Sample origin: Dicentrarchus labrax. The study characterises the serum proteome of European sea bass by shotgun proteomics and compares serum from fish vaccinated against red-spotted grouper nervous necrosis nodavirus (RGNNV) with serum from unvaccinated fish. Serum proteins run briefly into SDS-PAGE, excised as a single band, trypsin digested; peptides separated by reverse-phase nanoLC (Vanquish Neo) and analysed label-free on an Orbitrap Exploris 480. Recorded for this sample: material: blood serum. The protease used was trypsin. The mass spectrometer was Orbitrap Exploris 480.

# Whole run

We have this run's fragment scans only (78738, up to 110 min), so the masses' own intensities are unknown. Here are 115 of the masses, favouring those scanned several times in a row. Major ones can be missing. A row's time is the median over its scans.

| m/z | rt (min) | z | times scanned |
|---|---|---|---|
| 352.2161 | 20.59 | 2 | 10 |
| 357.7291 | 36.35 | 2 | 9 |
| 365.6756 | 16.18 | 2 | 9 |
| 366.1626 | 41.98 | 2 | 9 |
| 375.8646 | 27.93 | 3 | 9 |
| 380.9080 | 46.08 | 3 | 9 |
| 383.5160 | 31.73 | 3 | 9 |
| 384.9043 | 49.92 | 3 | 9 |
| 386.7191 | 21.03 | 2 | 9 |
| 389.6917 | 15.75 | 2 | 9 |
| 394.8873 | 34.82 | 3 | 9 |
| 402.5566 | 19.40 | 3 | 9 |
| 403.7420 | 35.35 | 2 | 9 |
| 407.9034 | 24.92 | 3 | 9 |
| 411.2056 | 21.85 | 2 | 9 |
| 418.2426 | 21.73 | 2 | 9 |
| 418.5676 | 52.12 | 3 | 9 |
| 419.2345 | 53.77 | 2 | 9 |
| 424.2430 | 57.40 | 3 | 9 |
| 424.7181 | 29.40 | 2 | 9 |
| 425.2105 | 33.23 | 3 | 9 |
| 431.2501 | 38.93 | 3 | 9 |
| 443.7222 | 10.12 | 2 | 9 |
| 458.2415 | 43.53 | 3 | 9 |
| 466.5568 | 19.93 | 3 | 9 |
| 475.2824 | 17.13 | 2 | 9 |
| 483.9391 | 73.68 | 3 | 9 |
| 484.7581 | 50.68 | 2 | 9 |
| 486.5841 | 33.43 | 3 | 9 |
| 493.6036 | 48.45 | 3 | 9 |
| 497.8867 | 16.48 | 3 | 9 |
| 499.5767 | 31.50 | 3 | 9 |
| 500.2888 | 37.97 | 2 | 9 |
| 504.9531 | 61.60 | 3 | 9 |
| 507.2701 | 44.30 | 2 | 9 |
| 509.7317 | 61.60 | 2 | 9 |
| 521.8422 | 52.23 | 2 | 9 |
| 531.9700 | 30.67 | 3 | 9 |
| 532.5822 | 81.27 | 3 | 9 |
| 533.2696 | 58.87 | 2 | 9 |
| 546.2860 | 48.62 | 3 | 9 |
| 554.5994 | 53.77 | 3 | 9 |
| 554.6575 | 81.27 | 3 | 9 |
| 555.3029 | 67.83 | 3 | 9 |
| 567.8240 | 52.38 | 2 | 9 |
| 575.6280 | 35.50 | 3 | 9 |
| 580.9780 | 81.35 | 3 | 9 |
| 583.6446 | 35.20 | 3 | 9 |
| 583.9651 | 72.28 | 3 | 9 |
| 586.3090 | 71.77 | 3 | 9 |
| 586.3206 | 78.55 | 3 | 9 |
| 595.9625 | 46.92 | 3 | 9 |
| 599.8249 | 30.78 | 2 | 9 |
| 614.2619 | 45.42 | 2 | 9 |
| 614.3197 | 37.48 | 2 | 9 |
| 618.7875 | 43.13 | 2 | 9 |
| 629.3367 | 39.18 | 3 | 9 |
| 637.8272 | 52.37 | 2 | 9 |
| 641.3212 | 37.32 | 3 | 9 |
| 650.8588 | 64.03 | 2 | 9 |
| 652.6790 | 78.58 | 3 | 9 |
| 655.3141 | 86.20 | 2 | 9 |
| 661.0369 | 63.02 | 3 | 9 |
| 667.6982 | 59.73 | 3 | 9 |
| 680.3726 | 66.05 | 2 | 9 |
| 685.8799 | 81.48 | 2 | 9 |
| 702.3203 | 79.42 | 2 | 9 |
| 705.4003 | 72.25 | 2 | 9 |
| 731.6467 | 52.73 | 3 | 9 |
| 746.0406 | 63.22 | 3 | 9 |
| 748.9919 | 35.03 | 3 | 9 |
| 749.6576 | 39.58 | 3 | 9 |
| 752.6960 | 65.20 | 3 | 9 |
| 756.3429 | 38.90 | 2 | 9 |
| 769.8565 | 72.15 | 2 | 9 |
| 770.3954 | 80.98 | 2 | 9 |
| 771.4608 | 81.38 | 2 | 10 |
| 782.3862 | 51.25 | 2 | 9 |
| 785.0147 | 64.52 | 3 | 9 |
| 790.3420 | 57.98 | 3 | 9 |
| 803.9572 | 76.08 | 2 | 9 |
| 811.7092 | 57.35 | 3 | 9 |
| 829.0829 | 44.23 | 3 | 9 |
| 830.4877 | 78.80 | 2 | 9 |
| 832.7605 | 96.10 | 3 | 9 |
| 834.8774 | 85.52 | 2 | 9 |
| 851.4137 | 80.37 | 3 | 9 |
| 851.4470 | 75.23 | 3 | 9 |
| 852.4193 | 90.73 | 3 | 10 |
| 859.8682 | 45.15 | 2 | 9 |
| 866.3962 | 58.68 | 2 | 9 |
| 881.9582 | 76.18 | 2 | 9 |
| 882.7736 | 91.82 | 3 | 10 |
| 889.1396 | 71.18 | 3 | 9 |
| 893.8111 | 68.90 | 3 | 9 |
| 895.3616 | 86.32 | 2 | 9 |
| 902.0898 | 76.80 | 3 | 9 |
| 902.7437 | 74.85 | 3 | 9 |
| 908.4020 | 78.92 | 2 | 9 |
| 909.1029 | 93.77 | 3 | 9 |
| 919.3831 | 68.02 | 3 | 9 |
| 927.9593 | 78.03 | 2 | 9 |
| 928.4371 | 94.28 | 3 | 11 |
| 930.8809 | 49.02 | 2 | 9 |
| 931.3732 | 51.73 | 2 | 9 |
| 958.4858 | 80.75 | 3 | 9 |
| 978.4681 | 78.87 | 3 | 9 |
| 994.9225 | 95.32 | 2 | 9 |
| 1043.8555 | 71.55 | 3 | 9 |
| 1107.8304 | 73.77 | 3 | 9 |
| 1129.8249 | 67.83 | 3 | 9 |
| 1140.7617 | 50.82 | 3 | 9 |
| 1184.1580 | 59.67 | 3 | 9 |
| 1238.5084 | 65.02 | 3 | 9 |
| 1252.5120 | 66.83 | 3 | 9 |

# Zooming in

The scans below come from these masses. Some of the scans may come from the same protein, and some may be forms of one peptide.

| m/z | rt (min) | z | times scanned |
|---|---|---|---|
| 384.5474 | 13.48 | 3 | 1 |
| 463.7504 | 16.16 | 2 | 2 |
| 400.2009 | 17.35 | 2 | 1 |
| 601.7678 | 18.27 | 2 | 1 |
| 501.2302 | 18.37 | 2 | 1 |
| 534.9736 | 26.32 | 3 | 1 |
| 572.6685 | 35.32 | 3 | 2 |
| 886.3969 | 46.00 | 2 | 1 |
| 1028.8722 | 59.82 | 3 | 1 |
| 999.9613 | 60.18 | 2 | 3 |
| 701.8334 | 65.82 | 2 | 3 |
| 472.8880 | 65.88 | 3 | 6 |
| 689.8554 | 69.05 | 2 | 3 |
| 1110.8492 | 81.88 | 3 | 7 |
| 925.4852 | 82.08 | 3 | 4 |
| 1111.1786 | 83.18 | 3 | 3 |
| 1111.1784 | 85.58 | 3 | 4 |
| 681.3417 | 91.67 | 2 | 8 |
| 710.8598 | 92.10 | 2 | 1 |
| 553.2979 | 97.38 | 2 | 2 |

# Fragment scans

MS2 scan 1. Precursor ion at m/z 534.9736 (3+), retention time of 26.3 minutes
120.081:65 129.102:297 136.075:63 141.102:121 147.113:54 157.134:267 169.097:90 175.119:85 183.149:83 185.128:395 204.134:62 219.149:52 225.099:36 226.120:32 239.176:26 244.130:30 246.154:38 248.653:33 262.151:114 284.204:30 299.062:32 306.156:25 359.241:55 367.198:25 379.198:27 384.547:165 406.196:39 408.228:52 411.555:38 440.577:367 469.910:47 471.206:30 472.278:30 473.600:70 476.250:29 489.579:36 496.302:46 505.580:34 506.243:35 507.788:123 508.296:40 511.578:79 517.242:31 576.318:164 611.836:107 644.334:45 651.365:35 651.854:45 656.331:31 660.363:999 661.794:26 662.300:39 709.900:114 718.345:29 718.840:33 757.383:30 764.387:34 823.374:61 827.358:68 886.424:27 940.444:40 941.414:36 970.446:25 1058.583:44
Rank 1: ALVPAHAVVTRPESR
ID confidence: 99%
Protein: Serotransferrin (A0A8C4EEN9)
Fragment ions:
int. PA-CO	141.102
a2	157.134
int. PA	169.097
y1	175.119
b2	185.128
y2	262.151
int. PAH	306.156
y12^3	440.577
y13^3	473.600
y9^2	507.788
y10^2	576.318
y11^2	611.836
y12-NH3^2	651.854
y12^2	660.363
y13^2	709.900

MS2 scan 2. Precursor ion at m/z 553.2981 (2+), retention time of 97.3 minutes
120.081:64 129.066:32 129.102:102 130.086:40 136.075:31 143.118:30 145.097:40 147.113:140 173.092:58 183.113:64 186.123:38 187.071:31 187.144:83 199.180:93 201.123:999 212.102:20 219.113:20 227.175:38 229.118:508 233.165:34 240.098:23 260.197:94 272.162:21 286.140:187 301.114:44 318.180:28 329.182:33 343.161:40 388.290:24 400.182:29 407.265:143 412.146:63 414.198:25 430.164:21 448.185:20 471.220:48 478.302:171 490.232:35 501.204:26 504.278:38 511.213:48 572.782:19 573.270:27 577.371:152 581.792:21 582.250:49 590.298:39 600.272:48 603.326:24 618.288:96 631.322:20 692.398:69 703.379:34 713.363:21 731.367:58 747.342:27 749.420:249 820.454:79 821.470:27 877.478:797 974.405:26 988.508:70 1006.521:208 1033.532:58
Rank 1: VEGAGDVAFIK
ID confidence: 99%
Protein: Serotransferrin (A0A8C4EEN9)
Fragment ions:
imm. F	120.081
int. GA	129.066
y1-H2O	129.102
y1-NH3	130.086
y1	147.113
int. EG	187.071
a2	201.123
int. AF	219.113
b2	229.118
y2	260.197
b3	286.140
int. GAGD	301.114
int. VAF	318.180
int. AGDV	343.161
y3	407.265
b5	414.198
y4	478.302
b6-H2O	511.213
y5	577.371
y6	692.398
y7	749.420
y8	820.454
y9	877.478
y10-H2O	988.508
y10	1006.521

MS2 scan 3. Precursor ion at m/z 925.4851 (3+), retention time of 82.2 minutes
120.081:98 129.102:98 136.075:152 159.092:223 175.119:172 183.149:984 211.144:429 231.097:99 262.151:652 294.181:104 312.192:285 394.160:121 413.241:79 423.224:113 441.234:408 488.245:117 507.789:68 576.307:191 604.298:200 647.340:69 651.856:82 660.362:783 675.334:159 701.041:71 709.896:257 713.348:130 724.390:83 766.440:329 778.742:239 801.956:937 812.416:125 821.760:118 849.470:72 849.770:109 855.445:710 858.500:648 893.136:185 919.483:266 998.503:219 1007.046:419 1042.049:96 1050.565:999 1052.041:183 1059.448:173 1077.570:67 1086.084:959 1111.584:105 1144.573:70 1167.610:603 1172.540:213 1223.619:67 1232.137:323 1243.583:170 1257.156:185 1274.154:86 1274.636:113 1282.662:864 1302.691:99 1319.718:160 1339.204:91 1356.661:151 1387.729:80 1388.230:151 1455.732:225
Against scan 1, this peptide measures about 1171.53 Da heavier. The peaks in common include that scan's y1, y2, y9^2, y12^2 and y13^2. Shifted by that mass: that scan's b2 to 1356.661 (b12 here).
Rank 1: PITEYASC[Carbamidomethyl]HLALVPAHAVVTRPESR
ID confidence: 99%
Protein: Serotransferrin (A0A8C4EEN9)
Fragment ions:
imm. Y	136.075
y1	175.119
a2	183.149
b2	211.144
int. TE	231.097
y2	262.151
b3-H2O	294.181
b3	312.192
int. TEY	394.160
a4	413.241
b4-H2O	423.224
b4	441.234
y4	488.245
y9^2	507.789
b5	604.298
a6	647.340
y12-NH3^2	651.856
y12^2	660.362
b6	675.334
y13^2	709.896
y14^2	766.440
y15^2	801.956
b15^2	812.416
y22^3	821.760
y23^3	855.445
y16^2	858.500
y24^3	893.136
parent-H2O^3	919.483
y18^2	1007.046
y19-NH3^2	1042.049
y19^2	1050.565
b9	1059.448
y20-NH3^2	1077.570
y20^2	1086.084
y21^2	1167.610
b10	1172.540
y22-NH3^2	1223.619
y22^2	1232.137
b11	1243.583
b23^2	1257.156
y23-NH3^2	1274.154
y23^2	1282.662
y12-NH3	1302.691
y12	1319.718
y24^2	1339.204
b12	1356.661
parent^2	1387.729
parent^2 M+1	1388.230
b13	1455.732

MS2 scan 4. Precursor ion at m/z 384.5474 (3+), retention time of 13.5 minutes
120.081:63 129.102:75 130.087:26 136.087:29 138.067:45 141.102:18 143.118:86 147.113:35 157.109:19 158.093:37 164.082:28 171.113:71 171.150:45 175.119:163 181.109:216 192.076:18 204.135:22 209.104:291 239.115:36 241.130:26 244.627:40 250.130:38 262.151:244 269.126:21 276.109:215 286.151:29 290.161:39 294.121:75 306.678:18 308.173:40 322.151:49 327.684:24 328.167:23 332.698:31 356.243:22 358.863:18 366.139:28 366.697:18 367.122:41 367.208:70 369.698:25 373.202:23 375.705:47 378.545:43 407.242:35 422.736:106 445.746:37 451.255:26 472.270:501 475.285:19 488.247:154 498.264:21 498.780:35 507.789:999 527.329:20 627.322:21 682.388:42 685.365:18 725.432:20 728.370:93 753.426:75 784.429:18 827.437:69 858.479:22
Relative to scan 1, this peptide measures about 451.28 Da lighter. Recurring here: scan 1's y1, y2 and y9^2.
Rank 1: HAVVTRPESR
ID confidence: 99%
Protein: Serotransferrin (A0A8C4EEN9)
Fragment ions:
int. AV-CO	143.118
y1-H2O	157.109
y1-NH3	158.093
int. AV	171.113
y1	175.119
a2	181.109
b2	209.104
y4^2	244.627
y2	262.151
b3-H2O	290.161
b3	308.173
b6^2	332.698
y6^2	373.202
parent-H2O^3	378.545
b4	407.242
y7^2	422.736
b8^2	445.746
y8^2	472.270
y4	488.247
y9-H2O^2	498.780
y9^2	507.789
y5-NH3	627.322
y6-NH3	728.370
y7-NH3	827.437

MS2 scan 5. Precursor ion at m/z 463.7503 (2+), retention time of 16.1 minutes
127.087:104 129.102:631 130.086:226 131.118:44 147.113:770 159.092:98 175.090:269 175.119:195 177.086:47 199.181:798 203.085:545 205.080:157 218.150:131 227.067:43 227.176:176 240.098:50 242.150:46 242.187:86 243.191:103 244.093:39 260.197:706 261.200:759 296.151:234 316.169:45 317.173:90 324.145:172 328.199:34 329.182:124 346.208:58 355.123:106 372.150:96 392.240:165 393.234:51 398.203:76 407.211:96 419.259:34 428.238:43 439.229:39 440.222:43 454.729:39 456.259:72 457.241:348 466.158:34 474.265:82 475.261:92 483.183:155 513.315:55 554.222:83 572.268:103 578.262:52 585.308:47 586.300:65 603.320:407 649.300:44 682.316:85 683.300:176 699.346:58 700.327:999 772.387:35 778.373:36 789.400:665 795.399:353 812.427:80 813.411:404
Rank 1: unassigned

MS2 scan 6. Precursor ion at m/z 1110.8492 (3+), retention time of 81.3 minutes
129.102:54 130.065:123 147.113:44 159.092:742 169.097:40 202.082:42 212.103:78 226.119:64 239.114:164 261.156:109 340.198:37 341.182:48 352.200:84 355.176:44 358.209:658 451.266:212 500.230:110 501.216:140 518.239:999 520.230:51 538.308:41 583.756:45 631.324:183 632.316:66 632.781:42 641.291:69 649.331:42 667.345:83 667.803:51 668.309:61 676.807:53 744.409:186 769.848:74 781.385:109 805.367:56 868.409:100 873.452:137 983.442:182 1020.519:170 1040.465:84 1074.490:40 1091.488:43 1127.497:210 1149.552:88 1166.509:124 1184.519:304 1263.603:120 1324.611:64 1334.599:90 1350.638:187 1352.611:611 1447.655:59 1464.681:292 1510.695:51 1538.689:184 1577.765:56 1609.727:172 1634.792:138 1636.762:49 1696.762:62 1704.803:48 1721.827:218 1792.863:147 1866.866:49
Rank 1: HTIVSENSDGSGPAWASGLNSNEFELIC[Carbamidomethyl]PNK
ID confidence: 99%
Protein: Serotransferrin (A0A8C4EEN9)
Fragment ions:
y1-H2O	129.102
y1	147.113
imm. W	159.092
int. PA	169.097
int. NS	202.082
int. PN	212.103
int. GPA	226.119
b2	239.114
y2	261.156
y3-H2O	340.198
y3-NH3	341.182
b3	352.200
int. PAW	355.176
y3	358.209
b4	451.266
y4-H2O	500.230
y4-NH3	501.216
y4	518.239
b12-H2O^2	583.756
y5	631.324
b13-NH3^2	632.781
b13^2	641.291
b6-H2O	649.331
b6	667.345
b14-H2O^2	667.803
b14-H2O^2 M+1	668.309
b14^2	676.807
y6	744.409
b15^2	769.848
b7	781.385
b16^2	805.367
b8	868.409
y7	873.452
b9	983.442
y8	1020.519
b10	1040.465
b22^2	1091.488
b11	1127.497
y9	1149.552
b12-H2O	1166.509
b12	1184.519
y10	1263.603
a14	1324.611
b14-H2O	1334.599
y11	1350.638
b14	1352.611
y12-NH3	1447.655
y12	1464.681
a15	1510.695
b15	1538.689
y13	1577.765
b16	1609.727
y14	1634.792
b17	1696.762
y15-NH3	1704.803
y15	1721.827
y16	1792.863
b19	1866.866

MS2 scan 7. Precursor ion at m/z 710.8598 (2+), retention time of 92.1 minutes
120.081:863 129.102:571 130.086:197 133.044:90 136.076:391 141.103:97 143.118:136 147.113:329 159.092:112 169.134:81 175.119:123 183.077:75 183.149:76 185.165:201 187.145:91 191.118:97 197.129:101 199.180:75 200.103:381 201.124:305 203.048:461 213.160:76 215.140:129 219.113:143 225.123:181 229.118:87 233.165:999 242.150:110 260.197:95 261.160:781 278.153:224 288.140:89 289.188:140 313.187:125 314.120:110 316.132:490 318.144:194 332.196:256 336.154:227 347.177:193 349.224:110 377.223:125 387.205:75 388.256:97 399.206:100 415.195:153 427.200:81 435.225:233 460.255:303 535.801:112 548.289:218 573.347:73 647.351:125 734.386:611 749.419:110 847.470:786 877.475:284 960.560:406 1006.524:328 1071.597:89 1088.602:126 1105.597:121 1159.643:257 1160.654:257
Relative to scan 2, the neutral mass is about 315.12 Da heavier. Shared peaks include scan 2's y1, y2, y7, y9 and y10.
Rank 1: [Acetyl]-C[Carbamidomethyl]LVEGAGDVAFIK
ID confidence: 90%
Protein: Serotransferrin (A0A8C4EEN9)
Fragment ions:
imm. F	120.081
y1-H2O	129.102
y1-NH3	130.086
imm. C(cam)	133.044
y1	147.113
b1	203.048
y2	260.197
a2	288.140
b2	316.132
int. AFI	332.196
a3	387.205
y7	749.419
y9	877.475
y10	1006.524
y11	1105.597

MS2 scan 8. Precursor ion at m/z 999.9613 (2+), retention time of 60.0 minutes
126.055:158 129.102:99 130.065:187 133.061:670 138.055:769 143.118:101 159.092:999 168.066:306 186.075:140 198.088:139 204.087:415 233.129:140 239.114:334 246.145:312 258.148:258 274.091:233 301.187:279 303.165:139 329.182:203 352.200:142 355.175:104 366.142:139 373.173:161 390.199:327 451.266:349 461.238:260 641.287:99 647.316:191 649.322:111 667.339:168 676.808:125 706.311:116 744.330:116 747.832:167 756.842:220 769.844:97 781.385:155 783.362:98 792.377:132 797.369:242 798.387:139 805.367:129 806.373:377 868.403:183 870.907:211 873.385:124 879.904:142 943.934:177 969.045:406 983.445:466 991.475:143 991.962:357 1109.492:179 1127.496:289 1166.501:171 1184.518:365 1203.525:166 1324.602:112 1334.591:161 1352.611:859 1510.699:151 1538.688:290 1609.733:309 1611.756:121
Compared with scan 6, this peptide measures about 1331.62 Da lighter. Recurring here: scan 6's b12, b13^2, b14, b14^2, b15, b15^2, b16 and b16^2. Shifted by that mass: that scan's y12 to 133.061 (y1 here), y13 to 246.145 (y2 here), y14 to 303.165 (y3 here), y16 to 461.238 (y5 here).
Rank 1: HTIVSENSDGSGPAWASGLN
ID confidence: 99%
Protein: Serotransferrin (A0A8C4EEN9)
Fragment ions:
y1	133.061
imm. W	159.092
b2	239.114
y2	246.145
y3	303.165
int. ASGL	329.182
b3	352.200
int. PAW	355.175
y4-NH3	373.173
y4	390.199
b4	451.266
y5	461.238
b13^2	641.287
y6	647.316
b6	667.339
b14^2	676.808
b15^2	769.844
b7	781.385
b16^2	805.367
b9	983.445
b11-H2O	1109.492
b11	1127.496
b12-H2O	1166.501
b12	1184.518
b14-H2O	1334.591
b14	1352.611
a15	1510.699
b15	1538.688
b16	1609.733

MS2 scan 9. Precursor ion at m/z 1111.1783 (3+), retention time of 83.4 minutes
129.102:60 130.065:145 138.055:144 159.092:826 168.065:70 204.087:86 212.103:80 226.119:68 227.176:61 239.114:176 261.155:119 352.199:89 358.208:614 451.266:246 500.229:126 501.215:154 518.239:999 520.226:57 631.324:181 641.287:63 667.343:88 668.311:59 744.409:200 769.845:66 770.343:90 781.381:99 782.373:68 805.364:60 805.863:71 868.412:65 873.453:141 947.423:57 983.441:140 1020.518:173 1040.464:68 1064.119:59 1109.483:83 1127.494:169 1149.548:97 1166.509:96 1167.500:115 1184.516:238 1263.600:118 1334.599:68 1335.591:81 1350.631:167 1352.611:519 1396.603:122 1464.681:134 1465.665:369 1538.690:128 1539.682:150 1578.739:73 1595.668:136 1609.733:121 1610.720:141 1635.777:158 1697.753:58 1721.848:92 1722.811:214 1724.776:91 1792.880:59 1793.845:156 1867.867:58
Compared with scan 6, this peptide measures about 0.99 Da heavier. The peaks in common include that scan's y4, y5, y6, y7, y8, y9, y10 and y11. Moved by the same mass: scan 6's y12 to 1465.665, y13 to 1578.739, y14 to 1635.777, y15 to 1722.811, y16 to 1793.845.
Rank 1: HTIVSENSDGSGPAWASGLN[Deamidated]SNEFELIC[Carbamidomethyl]PNK
ID confidence: 95%
Protein: Serotransferrin (A0A8C4EEN9)
Fragment ions:
y1-H2O	129.102
imm. W	159.092
int. PN	212.103
int. GPA	226.119
int. LI	227.176
b2	239.114
y2	261.155
b3	352.199
y3	358.208
b4	451.266
y4-H2O	500.229
y4-NH3	501.215
y4	518.239
y5	631.324
b13^2	641.287
b6	667.343
y6	744.409
b15^2	769.845
b15^2 M+1	770.343
b7	781.381
b16^2	805.364
b16^2 M+1	805.863
b8	868.412
y7	873.453
b9	983.441
y8	1020.518
b10	1040.464
b11-H2O	1109.483
b11	1127.494
y9	1149.548
b12-H2O	1166.509
b12-NH3	1167.500
b12	1184.516
y10	1263.600
b14-H2O	1334.599
b14-NH3	1335.591
y11	1350.631
b14	1352.611
y12	1465.665
b15	1538.690
b15 M+1	1539.682
y13	1578.739
b16	1609.733
y14	1635.777
y15	1722.811
y16	1793.845

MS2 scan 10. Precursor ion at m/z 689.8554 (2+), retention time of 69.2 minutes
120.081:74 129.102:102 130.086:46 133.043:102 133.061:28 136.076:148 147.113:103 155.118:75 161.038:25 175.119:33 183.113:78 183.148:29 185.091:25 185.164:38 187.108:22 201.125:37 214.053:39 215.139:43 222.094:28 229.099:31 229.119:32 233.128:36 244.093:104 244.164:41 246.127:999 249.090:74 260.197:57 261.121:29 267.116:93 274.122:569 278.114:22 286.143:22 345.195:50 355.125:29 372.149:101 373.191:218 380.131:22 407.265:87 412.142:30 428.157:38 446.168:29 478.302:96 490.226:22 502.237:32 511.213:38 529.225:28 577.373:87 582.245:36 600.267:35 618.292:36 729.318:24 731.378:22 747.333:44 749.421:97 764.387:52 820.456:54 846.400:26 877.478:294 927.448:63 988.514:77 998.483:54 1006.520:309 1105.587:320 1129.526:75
Relative to scan 7, this peptide measures about 42.01 Da lighter. Shared peaks include that scan's y1, y2, y7, y9, y10 and y11. Shifted by that mass: scan 7's b2 to 274.122.
Rank 1: C[Carbamidomethyl]LVEGAGDVAFIK
ID confidence: 99%
Protein: Serotransferrin (A0A8C4EEN9)
Fragment ions:
imm. F	120.081
y1-H2O	129.102
y1-NH3	130.086
a1	133.043
y1	147.113
int. VE-CO	201.125
int. VE	229.119
int. AGD	244.093
a2	246.127
y2	260.197
b2	274.122
a3	345.195
b3	373.191
y3	407.265
y4	478.302
b4	502.237
y5	577.373
y7	749.421
y8	820.456
y9	877.478
y10-H2O	988.514
y10	1006.520
y11	1105.587
Likely co-fragmented peptide: TM[Oxidation]MAYWANFAR, 2+, precursor 689.31. Ions: y1 175.119, b2 249.090, b3 380.131, y6 764.387, y7 927.448, y8 998.483, y9 1129.526

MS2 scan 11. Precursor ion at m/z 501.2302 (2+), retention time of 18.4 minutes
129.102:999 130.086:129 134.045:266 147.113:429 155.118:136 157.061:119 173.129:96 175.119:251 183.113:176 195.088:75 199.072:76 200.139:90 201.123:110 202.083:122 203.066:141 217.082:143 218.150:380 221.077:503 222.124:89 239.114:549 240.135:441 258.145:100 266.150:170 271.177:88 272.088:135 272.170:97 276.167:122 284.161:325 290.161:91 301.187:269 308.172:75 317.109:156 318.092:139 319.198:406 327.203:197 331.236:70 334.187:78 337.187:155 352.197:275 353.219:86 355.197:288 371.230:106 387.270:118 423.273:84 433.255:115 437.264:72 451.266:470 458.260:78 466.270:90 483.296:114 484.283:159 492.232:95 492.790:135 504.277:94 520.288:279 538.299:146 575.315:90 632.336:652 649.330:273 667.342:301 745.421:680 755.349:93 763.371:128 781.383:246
Against scan 8, this peptide measures about 997.46 Da lighter. Shared peaks include that scan's b2, b3, b4, b6 and b7.
Rank 1: HTIVSENSD
ID confidence: 99%
Protein: Serotransferrin (A0A8C4EEN9)
Fragment ions:
y1	134.045
y2-H2O	203.066
y2	221.077
b2	239.114
y3-H2O	317.109
y3-NH3	318.092
b3-H2O	334.187
b3	352.197
a4	423.273
b4-H2O	433.255
b4	451.266
b5-H2O	520.288
b5	538.299
b6-H2O	649.330
b6	667.342
b7-H2O	763.371
b7	781.383

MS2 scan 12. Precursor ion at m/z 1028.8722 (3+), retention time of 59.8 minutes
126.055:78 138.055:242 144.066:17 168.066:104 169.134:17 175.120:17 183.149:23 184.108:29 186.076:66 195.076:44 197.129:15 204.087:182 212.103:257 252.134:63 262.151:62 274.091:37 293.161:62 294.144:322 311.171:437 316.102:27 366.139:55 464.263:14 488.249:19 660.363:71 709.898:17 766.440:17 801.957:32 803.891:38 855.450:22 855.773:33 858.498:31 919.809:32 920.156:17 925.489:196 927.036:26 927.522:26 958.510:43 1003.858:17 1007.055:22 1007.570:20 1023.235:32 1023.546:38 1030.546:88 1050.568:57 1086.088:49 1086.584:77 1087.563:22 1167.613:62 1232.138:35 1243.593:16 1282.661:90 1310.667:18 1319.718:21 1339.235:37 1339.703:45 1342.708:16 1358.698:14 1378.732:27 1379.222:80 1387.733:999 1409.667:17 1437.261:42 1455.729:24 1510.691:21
Relative to scan 3, this peptide measures about 310.16 Da heavier. Recurring here: that scan's y15^2, y16^2, y18^2, y19^2, y20^2, y21^2, y22^2 and y23^2.
Rank 1: NPVPITEYASC[Carbamidomethyl]HLALVPAHAVVTRPESR
ID confidence: 99%
Protein: Serotransferrin (A0A8C4EEN9)
Fragment ions:
int. PV-CO	169.134
y1	175.120
a2	184.108
b2-NH3	195.076
int. PV	197.129
b2	212.103
y2	262.151
b3-H2O	293.161
b3-NH3	294.144
b3	311.171
y4	488.249
y12^2	660.363
y13^2	709.898
y14^2	766.440
y15^2	801.957
y16^2	858.498
y25^3	925.489
y17^2	927.036
y26^3	958.510
y18^2	1007.055
y19^2	1050.568
y20^2	1086.088
y20^2 M+1	1086.584
y21^2	1167.613
y22^2	1232.138
y23^2	1282.661
y12	1319.718
y25-H2O^2	1378.732
y25-NH3^2	1379.222
y25^2	1387.733
y26^2	1437.261

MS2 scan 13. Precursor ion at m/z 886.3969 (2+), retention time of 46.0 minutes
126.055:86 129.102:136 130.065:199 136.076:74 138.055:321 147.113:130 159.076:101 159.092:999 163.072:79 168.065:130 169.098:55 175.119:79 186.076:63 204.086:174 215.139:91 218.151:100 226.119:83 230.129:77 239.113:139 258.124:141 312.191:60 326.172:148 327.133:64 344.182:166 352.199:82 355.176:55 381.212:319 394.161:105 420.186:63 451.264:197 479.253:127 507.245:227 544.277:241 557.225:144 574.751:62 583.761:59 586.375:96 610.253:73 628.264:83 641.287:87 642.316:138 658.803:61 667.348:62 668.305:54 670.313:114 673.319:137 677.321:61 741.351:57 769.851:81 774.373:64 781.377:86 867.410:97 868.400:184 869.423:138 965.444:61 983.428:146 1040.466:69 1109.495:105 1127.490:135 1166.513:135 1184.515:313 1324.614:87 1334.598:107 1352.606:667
Against scan 8, this peptide measures about 227.13 Da lighter. Recurring here: scan 8's b6, b7, b9, b11, b12, b13^2, b14 and b15^2. Moved by the same mass: that scan's y4 to 163.072 (y2 here), y6 to 420.186 (y4 here).
Rank 1: HTIVSENSDGSGPAWASG
ID confidence: 99%
Protein: Serotransferrin (A0A8C4EEN9)
Fragment ions:
int. AS	159.076
imm. W	159.092
y2	163.072
int. PA	169.098
int. TI	215.139
int. GPA	226.119
int. AW-CO	230.129
b2	239.113
int. AW	258.124
b3	352.199
int. PAW	355.176
y4	420.186
b4	451.264
b12-H2O^2	583.761
b13^2	641.287
b6	667.348
b14-NH3^2	668.305
b15^2	769.851
b7	781.377
b8	868.400
b9-H2O	965.444
b9	983.428
b10	1040.466
b11-H2O	1109.495
b11	1127.490
b12-H2O	1166.513
b12	1184.515
a14	1324.614
b14-H2O	1334.598
b14	1352.606

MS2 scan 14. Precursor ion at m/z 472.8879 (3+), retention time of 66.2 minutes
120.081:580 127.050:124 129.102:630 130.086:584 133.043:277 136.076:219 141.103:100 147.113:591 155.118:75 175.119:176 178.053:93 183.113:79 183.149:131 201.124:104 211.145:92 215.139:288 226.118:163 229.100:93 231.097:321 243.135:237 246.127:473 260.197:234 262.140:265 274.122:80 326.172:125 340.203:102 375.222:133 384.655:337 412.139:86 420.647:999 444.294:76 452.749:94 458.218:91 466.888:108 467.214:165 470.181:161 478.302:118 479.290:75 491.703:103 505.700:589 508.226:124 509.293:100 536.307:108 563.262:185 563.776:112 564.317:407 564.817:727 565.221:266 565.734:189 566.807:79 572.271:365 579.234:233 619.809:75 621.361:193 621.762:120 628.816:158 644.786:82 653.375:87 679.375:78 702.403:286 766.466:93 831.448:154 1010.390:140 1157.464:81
Relative to scan 10, this peptide measures about 37.95 Da heavier. Shared peaks include that scan's b2, y1, y2 and y4.
Rank 1: C[Carbamidomethyl]LVEGAGDVAFIK and a calcium ion in place of two protons (+37.947 Da), position not fixed by the fragments
ID confidence: 90%
Protein: Serotransferrin (A0A8C4EEN9)
Fragment ions:
imm. F	120.081
y1-H2O	129.102
y1-NH3	130.086
a1	133.043
y1	147.113
a2	246.127
y2	260.197
b2	274.122
y9^2	458.218
parent-H2O^3	466.888
parent-NH3^3	467.214
y4	478.302
y11-H2O^2	563.262
y11^2	572.271
y12-H2O^2	619.809
y12^2	628.816
b10	1010.390
b11	1157.464

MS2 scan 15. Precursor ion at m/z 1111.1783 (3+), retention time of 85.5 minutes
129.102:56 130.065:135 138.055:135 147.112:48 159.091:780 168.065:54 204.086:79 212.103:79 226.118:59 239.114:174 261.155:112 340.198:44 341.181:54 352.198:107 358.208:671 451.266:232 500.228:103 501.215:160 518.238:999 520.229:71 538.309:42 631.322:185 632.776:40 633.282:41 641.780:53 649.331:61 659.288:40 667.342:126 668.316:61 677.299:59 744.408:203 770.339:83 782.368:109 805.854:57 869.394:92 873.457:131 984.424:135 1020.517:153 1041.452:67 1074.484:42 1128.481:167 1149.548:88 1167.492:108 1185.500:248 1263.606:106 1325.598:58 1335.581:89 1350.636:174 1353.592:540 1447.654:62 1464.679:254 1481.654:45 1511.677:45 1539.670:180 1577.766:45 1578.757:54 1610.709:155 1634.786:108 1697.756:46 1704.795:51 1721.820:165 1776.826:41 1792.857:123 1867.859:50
Same precursor as scan 9, but 2 min later. A modification may sit on another residue here, which would move the fragments between the two sites. Shared peaks include scan 9's y4, y5, y6, y7, y8, y9, y10 and y11.
Rank 1: HTIVSEN[Deamidated]SDGSGPAWASGLNSNEFELIC[Carbamidomethyl]PNK
ID confidence: 99%
Protein: Serotransferrin (A0A8C4EEN9)
Fragment ions:
y1-H2O	129.102
y1	147.112
imm. W	159.091
int. PN	212.103
int. GPA	226.118
b2	239.114
y2	261.155
y3-H2O	340.198
y3-NH3	341.181
b3	352.198
y3	358.208
b4	451.266
y4-H2O	500.228
y4-NH3	501.215
y4	518.238
y5	631.322
b13-H2O^2	632.776
b13-H2O^2 M+1	633.282
b13^2	641.780
b6-H2O	649.331
b6	667.342
b14^2	677.299
y6	744.408
b15^2	770.339
b7	782.368
b16^2	805.854
b8	869.394
y7	873.457
b9	984.424
y8	1020.517
b10	1041.452
b11	1128.481
y9	1149.548
b12-H2O	1167.492
b12	1185.500
y10	1263.606
a14	1325.598
b14-H2O	1335.581
y11	1350.636
b14	1353.592
y12-NH3	1447.654
y12	1464.679
y28-H2O^2	1481.654
a15	1511.677
b15	1539.670
y13	1577.766
y13 M+1	1578.757
b16	1610.709
y14	1634.786
b17	1697.756
y15-NH3	1704.795
y15	1721.820
y16	1792.857
b19	1867.859

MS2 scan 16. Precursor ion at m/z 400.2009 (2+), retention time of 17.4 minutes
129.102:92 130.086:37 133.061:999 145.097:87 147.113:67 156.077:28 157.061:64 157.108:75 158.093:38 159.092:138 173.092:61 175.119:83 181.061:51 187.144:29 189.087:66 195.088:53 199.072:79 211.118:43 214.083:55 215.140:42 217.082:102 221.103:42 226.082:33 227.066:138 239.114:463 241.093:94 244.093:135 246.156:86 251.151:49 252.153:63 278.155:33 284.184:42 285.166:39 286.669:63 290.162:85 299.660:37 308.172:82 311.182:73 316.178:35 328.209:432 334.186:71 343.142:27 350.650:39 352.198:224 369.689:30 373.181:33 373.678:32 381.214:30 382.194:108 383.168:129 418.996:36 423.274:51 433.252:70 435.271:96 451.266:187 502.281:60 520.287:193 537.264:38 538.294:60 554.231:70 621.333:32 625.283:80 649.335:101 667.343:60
Compared with scan 11, the neutral mass is about 202.06 Da lighter. Recurring here: scan 11's b2, b3, b4, b5 and b6.
Rank 1: HTIVSEN
ID confidence: 95%
Protein: Serotransferrin (A0A8C4EEN9)
Fragment ions:
y1	133.061
int. TI-CO	187.144
int. SE-CO	189.087
int. SE-H2O	199.072
a2	211.118
int. TI	215.140
int. SE	217.082
b2-H2O	221.103
b2	239.114
y2-H2O	244.093
b3-H2O	334.186
b3	352.198
a4	423.274
b4-H2O	433.252
b4	451.266
b5-H2O	520.287
b5	538.294
b6-H2O	649.335
b6	667.343

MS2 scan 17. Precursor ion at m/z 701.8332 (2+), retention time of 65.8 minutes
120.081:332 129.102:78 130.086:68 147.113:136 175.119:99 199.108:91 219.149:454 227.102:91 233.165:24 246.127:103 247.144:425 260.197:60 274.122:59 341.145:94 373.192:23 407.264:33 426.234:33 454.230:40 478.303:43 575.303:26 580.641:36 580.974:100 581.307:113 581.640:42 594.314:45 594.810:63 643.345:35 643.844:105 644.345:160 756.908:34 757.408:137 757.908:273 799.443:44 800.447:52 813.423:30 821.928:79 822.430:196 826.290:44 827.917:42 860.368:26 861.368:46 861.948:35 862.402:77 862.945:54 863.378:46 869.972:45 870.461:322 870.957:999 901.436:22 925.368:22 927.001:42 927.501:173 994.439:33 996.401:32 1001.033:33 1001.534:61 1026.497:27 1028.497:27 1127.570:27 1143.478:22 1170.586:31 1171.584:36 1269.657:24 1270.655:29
Against scan 10, this peptide measures about 23.96 Da heavier. The peaks in common include scan 10's b2, b3, y1, y2, y3 and y4. Moved by the same mass: that scan's y9 to 901.436.
Rank 1: C[Carbamidomethyl]LVEGAGDVAFIK + an aluminium ion in place of three protons (+23.958 Da) (site open)
ID confidence: 75%
Protein: Serotransferrin (A0A8C4EEN9), if the peptide is right
Fragment ions:
imm. F	120.081
y1-H2O	129.102
y1-NH3	130.086
y1	147.113
a2	246.127
y2	260.197
b2	274.122
b3	373.192
y3	407.264
y4	478.303
b8	826.290
y9	901.436
b9	925.368
b10	996.401
b11	1143.478

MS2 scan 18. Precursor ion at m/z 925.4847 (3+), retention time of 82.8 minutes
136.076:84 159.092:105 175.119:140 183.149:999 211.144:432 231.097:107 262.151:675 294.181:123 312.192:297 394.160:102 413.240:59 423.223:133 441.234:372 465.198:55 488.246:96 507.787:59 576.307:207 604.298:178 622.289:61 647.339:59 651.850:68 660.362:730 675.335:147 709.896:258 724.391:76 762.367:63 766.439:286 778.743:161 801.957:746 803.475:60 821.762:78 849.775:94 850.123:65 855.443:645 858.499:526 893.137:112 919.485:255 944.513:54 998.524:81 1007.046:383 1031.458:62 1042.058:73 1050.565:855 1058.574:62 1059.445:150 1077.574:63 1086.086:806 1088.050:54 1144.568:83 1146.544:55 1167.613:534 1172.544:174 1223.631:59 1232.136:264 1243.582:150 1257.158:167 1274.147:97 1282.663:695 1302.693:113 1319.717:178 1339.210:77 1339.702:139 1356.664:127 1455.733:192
The same precursor as scan 3. Shared peaks include that scan's y20^2, y21^2, y22^2, y22^3, y23^2, y23^3, y24^2 and y24^3.
Rank 1: PITEYASC[Carbamidomethyl]HLALVPAHAVVTRPESR
ID confidence: 99%
Protein: Serotransferrin (A0A8C4EEN9)
Fragment ions:
imm. Y	136.076
y1	175.119
a2	183.149
b2	211.144
int. TE	231.097
y2	262.151
b3-H2O	294.181
b3	312.192
int. TEY	394.160
a4	413.240
b4-H2O	423.223
b4	441.234
int. TEYA	465.198
y4	488.246
y9^2	507.787
a5	576.307
b5	604.298
b11^2	622.289
a6	647.339
y12-NH3^2	651.850
y12^2	660.362
b6	675.335
y13^2	709.896
b7	762.367
y14^2	766.439
y15^2	801.957
y22^3	821.762
y23^3	855.443
y16^2	858.499
y24^3	893.137
parent-H2O^3	919.485
y18-NH3^2	998.524
y18^2	1007.046
y19^2	1050.565
y20-NH3^2	1077.574
y20^2	1086.086
y21^2	1167.613
b10	1172.544
y22^2	1232.136
b11	1243.582
b23^2	1257.158
y23-NH3^2	1274.147
y23^2	1282.663
y12-NH3	1302.693
y12	1319.717
y24^2	1339.210
y24^2 M+1	1339.702
b12	1356.664
b13	1455.733

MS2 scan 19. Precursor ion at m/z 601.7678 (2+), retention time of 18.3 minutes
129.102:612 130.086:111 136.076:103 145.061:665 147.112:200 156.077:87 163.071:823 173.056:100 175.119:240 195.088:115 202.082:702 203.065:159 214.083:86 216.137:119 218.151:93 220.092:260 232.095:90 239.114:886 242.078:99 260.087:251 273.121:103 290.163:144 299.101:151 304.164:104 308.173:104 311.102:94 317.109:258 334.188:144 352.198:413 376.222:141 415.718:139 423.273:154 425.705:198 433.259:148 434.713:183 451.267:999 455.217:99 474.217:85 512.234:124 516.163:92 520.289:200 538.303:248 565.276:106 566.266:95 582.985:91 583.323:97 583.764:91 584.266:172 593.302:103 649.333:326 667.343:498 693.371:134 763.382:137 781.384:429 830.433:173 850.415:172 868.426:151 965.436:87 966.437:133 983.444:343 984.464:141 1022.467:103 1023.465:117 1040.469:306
Relative to scan 11, the neutral mass is about 201.08 Da heavier. Shared peaks include scan 11's b2, b3, b4, b5, b6 and b7.
Rank 1: HTIVSENSDGSG
ID confidence: 99%
Protein: Serotransferrin (A0A8C4EEN9)
Fragment ions:
y2-H2O	145.061
y2	163.071
int. DG	173.056
y3-H2O	202.082
int. SD	203.065
y3	220.092
b2	239.114
int. SDG-H2O	242.078
int. SDG	260.087
y4-H2O	317.109
b3-H2O	334.188
b3	352.198
a4	423.273
b8-H2O^2	425.705
b4-H2O	433.259
b8^2	434.713
b4	451.267
b5-H2O	520.289
b5	538.303
b6-H2O	649.333
b6	667.343
b7-H2O	763.382
b7	781.384
b8-H2O	850.415
b8	868.426
b9-H2O	965.436
b9	983.444
b10	1040.469

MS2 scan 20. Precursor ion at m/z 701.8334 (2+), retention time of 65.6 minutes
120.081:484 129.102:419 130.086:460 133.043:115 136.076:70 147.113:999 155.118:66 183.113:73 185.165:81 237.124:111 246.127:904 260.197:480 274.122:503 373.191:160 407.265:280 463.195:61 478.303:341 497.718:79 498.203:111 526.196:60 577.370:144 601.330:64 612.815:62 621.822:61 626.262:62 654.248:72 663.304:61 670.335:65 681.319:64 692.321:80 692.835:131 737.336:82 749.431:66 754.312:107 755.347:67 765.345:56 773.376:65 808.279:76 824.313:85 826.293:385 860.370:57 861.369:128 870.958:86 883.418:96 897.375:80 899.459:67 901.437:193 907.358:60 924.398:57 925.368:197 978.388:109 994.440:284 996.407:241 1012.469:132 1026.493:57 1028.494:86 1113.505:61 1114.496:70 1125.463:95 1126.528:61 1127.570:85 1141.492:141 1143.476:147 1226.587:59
Compared with scan 10, this peptide measures about 23.96 Da heavier. Recurring here: that scan's b2, b3, y1, y2, y3, y4 and y5. Moved by the same mass: that scan's b4 to 526.196.
Rank 1: C[Carbamidomethyl]LVEGAGDVAFIK plus an aluminium ion in place of three protons (+23.958 Da), site not determined
ID confidence: 90%
Protein: Serotransferrin (A0A8C4EEN9)
Fragment ions:
imm. F	120.081
y1-H2O	129.102
y1-NH3	130.086
a1	133.043
y1	147.113
a2	246.127
y2	260.197
b2	274.122
b3	373.191
y3	407.265
y4	478.303
b4	526.196
y5	577.370
y12-H2O^2	612.815
y12^2	621.822
b6	654.248
parent-H2O^2	692.835
b8-H2O	808.279
b8	826.293
a9	897.375
b9-H2O	907.358
b9	925.368
b10-H2O	978.388
b10	996.407
y10-H2O	1012.469
b11-H2O	1125.463
b11	1143.476

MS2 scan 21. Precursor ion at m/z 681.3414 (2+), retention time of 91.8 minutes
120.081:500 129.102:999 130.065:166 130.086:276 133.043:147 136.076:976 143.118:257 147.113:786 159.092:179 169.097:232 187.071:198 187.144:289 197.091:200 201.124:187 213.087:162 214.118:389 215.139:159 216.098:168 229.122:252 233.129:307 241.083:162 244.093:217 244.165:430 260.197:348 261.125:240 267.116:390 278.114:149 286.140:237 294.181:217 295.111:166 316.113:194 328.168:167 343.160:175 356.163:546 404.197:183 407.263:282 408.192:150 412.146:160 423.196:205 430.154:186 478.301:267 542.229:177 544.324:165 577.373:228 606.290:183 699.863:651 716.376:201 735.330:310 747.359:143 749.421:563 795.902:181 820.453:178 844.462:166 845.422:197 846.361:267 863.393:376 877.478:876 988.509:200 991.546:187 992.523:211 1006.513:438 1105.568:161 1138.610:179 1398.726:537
Against scan 10, the neutral mass is about 17.03 Da lighter. Shared peaks include that scan's y2, y3, y4, y5, y7, y8, y9 and y10. Moved by the same mass: scan 10's b3 to 356.163.
Rank 1: C[Pyro-carbamidomethyl]LVEGAGDVAFIK
ID confidence: 75%
Protein: Serotransferrin (A0A8C4EEN9), if the peptide is right
Fragment ions:
imm. F	120.081
y1-H2O	129.102
y1-NH3	130.086
y1	147.113
int. AGD	244.093
y2	260.197
int. VEG	286.140
a3	328.168
int. AGDV	343.160
b3	356.163
y3	407.263
y4	478.301
b5	542.229
y5	577.373
y7	749.421
y8	820.453
y9	877.478
y10-H2O	988.509
y10	1006.513

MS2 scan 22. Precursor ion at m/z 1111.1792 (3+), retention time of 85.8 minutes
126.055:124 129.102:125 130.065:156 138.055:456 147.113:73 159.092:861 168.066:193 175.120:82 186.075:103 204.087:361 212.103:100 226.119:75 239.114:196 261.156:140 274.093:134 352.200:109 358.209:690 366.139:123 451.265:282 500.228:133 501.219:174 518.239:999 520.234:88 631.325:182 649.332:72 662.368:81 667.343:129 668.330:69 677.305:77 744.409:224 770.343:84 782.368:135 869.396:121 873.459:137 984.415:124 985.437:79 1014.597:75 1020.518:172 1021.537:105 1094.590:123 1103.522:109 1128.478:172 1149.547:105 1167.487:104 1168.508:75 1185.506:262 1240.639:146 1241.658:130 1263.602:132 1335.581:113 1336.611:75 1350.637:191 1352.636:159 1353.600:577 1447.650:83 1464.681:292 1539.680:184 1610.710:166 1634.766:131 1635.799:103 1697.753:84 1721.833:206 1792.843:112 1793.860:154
Same precursor as scan 9, but 2 min later. A modification may sit on another residue here, which would move the fragments between the two sites. Shared peaks include that scan's y4, y5, y6, y7, y8, y9, y10 and y11.
Rank 1: HTIVSEN[Deamidated]SDGSGPAWASGLNSNEFELIC[Carbamidomethyl]PNK
ID confidence: 99%
Protein: Serotransferrin (A0A8C4EEN9)
Fragment ions:
y1-H2O	129.102
y1	147.113
imm. W	159.092
int. PN	212.103
int. GPA	226.119
b2	239.114
y2	261.156
b3	352.200
y3	358.209
b4	451.265
y4-H2O	500.228
y4-NH3	501.219
y4	518.239
y5	631.325
b6-H2O	649.332
b6	667.343
b14^2	677.305
y6	744.409
b15^2	770.343
b7	782.368
b8	869.396
y7	873.459
b9	984.415
y8	1020.518
b11	1128.478
y9	1149.547
b12-H2O	1167.487
b12	1185.506
y10	1263.602
b14-H2O	1335.581
y11	1350.637
b14	1353.600
y12-NH3	1447.650
y12	1464.681
b15	1539.680
b16	1610.710
y14	1634.766
b17	1697.753
y15	1721.833
y16	1792.843
y16 M+1	1793.860

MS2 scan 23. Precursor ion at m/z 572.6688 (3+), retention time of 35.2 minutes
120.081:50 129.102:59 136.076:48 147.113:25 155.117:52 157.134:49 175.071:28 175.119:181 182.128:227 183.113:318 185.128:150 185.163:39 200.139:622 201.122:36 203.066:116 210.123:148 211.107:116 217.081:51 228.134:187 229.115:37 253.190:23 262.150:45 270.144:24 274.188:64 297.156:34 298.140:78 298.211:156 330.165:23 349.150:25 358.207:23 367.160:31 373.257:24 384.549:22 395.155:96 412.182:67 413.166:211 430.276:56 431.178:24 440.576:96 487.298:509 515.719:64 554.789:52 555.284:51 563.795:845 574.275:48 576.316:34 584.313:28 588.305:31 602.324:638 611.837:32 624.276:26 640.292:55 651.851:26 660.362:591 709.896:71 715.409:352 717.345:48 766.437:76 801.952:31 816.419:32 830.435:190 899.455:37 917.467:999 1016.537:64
Against scan 1, the neutral mass is about 113.09 Da heavier. The peaks in common include that scan's y1, y2, y10^2, y11^2, y12^2 and y13^2. Shifted by that mass: scan 1's b2 to 298.211 (b3 here).
Rank 1: LALVPAHAVVTRPESR
ID confidence: 99%
Protein: Serotransferrin (A0A8C4EEN9)
Fragment ions:
a2	157.134
y1	175.119
b2	185.128
y2	262.150
b3	298.211
y10^2	576.316
y11^2	611.837
y12-NH3^2	651.851
y12^2	660.362
y13^2	709.896
y14^2	766.437
y15^2	801.952

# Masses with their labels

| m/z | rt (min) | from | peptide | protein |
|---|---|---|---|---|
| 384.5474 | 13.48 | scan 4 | HAVVTRPESR | Serotransferrin (A0A8C4EEN9) |
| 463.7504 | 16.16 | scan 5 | unknown | - |
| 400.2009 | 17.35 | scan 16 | HTIVSEN | Serotransferrin (A0A8C4EEN9) |
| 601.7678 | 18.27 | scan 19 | HTIVSENSDGSG | Serotransferrin (A0A8C4EEN9) |
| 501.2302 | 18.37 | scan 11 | HTIVSENSD | Serotransferrin (A0A8C4EEN9) |
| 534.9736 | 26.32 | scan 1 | ALVPAHAVVTRPESR | Serotransferrin (A0A8C4EEN9) |
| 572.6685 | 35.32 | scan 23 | LALVPAHAVVTRPESR | Serotransferrin (A0A8C4EEN9) |
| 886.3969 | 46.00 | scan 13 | HTIVSENSDGSGPAWASG | Serotransferrin (A0A8C4EEN9) |
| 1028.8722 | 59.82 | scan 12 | NPVPITEYASC[Carbamidomethyl]HLALVPAHAVVTRPESR | Serotransferrin (A0A8C4EEN9) |
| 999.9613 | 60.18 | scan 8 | HTIVSENSDGSGPAWASGLN | Serotransferrin (A0A8C4EEN9) |
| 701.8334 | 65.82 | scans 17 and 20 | C[Carbamidomethyl]LVEGAGDVAFIK plus an aluminium ion in place of three protons (+23.958 Da), site not determined | Serotransferrin (A0A8C4EEN9) |
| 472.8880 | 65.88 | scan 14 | C[Carbamidomethyl]LVEGAGDVAFIK + a calcium ion in place of two protons (+37.947 Da) (site open) | Serotransferrin (A0A8C4EEN9) |
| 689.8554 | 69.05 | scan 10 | C[Carbamidomethyl]LVEGAGDVAFIK | Serotransferrin (A0A8C4EEN9) |
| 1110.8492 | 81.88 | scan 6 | HTIVSENSDGSGPAWASGLNSNEFELIC[Carbamidomethyl]PNK | Serotransferrin (A0A8C4EEN9) |
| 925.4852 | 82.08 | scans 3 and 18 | PITEYASC[Carbamidomethyl]HLALVPAHAVVTRPESR | Serotransferrin (A0A8C4EEN9) |
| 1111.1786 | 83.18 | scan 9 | HTIVSENSDGSGPAWASGLN[Deamidated]SNEFELIC[Carbamidomethyl]PNK | Serotransferrin (A0A8C4EEN9) |
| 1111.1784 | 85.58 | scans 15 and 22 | HTIVSEN[Deamidated]SDGSGPAWASGLNSNEFELIC[Carbamidomethyl]PNK | Serotransferrin (A0A8C4EEN9) |
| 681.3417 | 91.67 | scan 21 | C[Pyro-carbamidomethyl]LVEGAGDVAFIK (uncertain) | Serotransferrin (A0A8C4EEN9), if the peptide is right |
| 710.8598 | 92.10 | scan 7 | [Acetyl]-C[Carbamidomethyl]LVEGAGDVAFIK | Serotransferrin (A0A8C4EEN9) |
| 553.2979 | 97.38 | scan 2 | VEGAGDVAFIK | Serotransferrin (A0A8C4EEN9) |

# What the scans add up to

- Scans 1, 2, 3, 4, 6, 7, 8, 9, 10, 11, 12, 13, 14, 15, 16, 18, 19, 20, 22 and 23: 13 peptides of Serotransferrin (A0A8C4EEN9). These scans cover residues 524-595 of its 685 residues. Scans 17 and 21 may belong here too.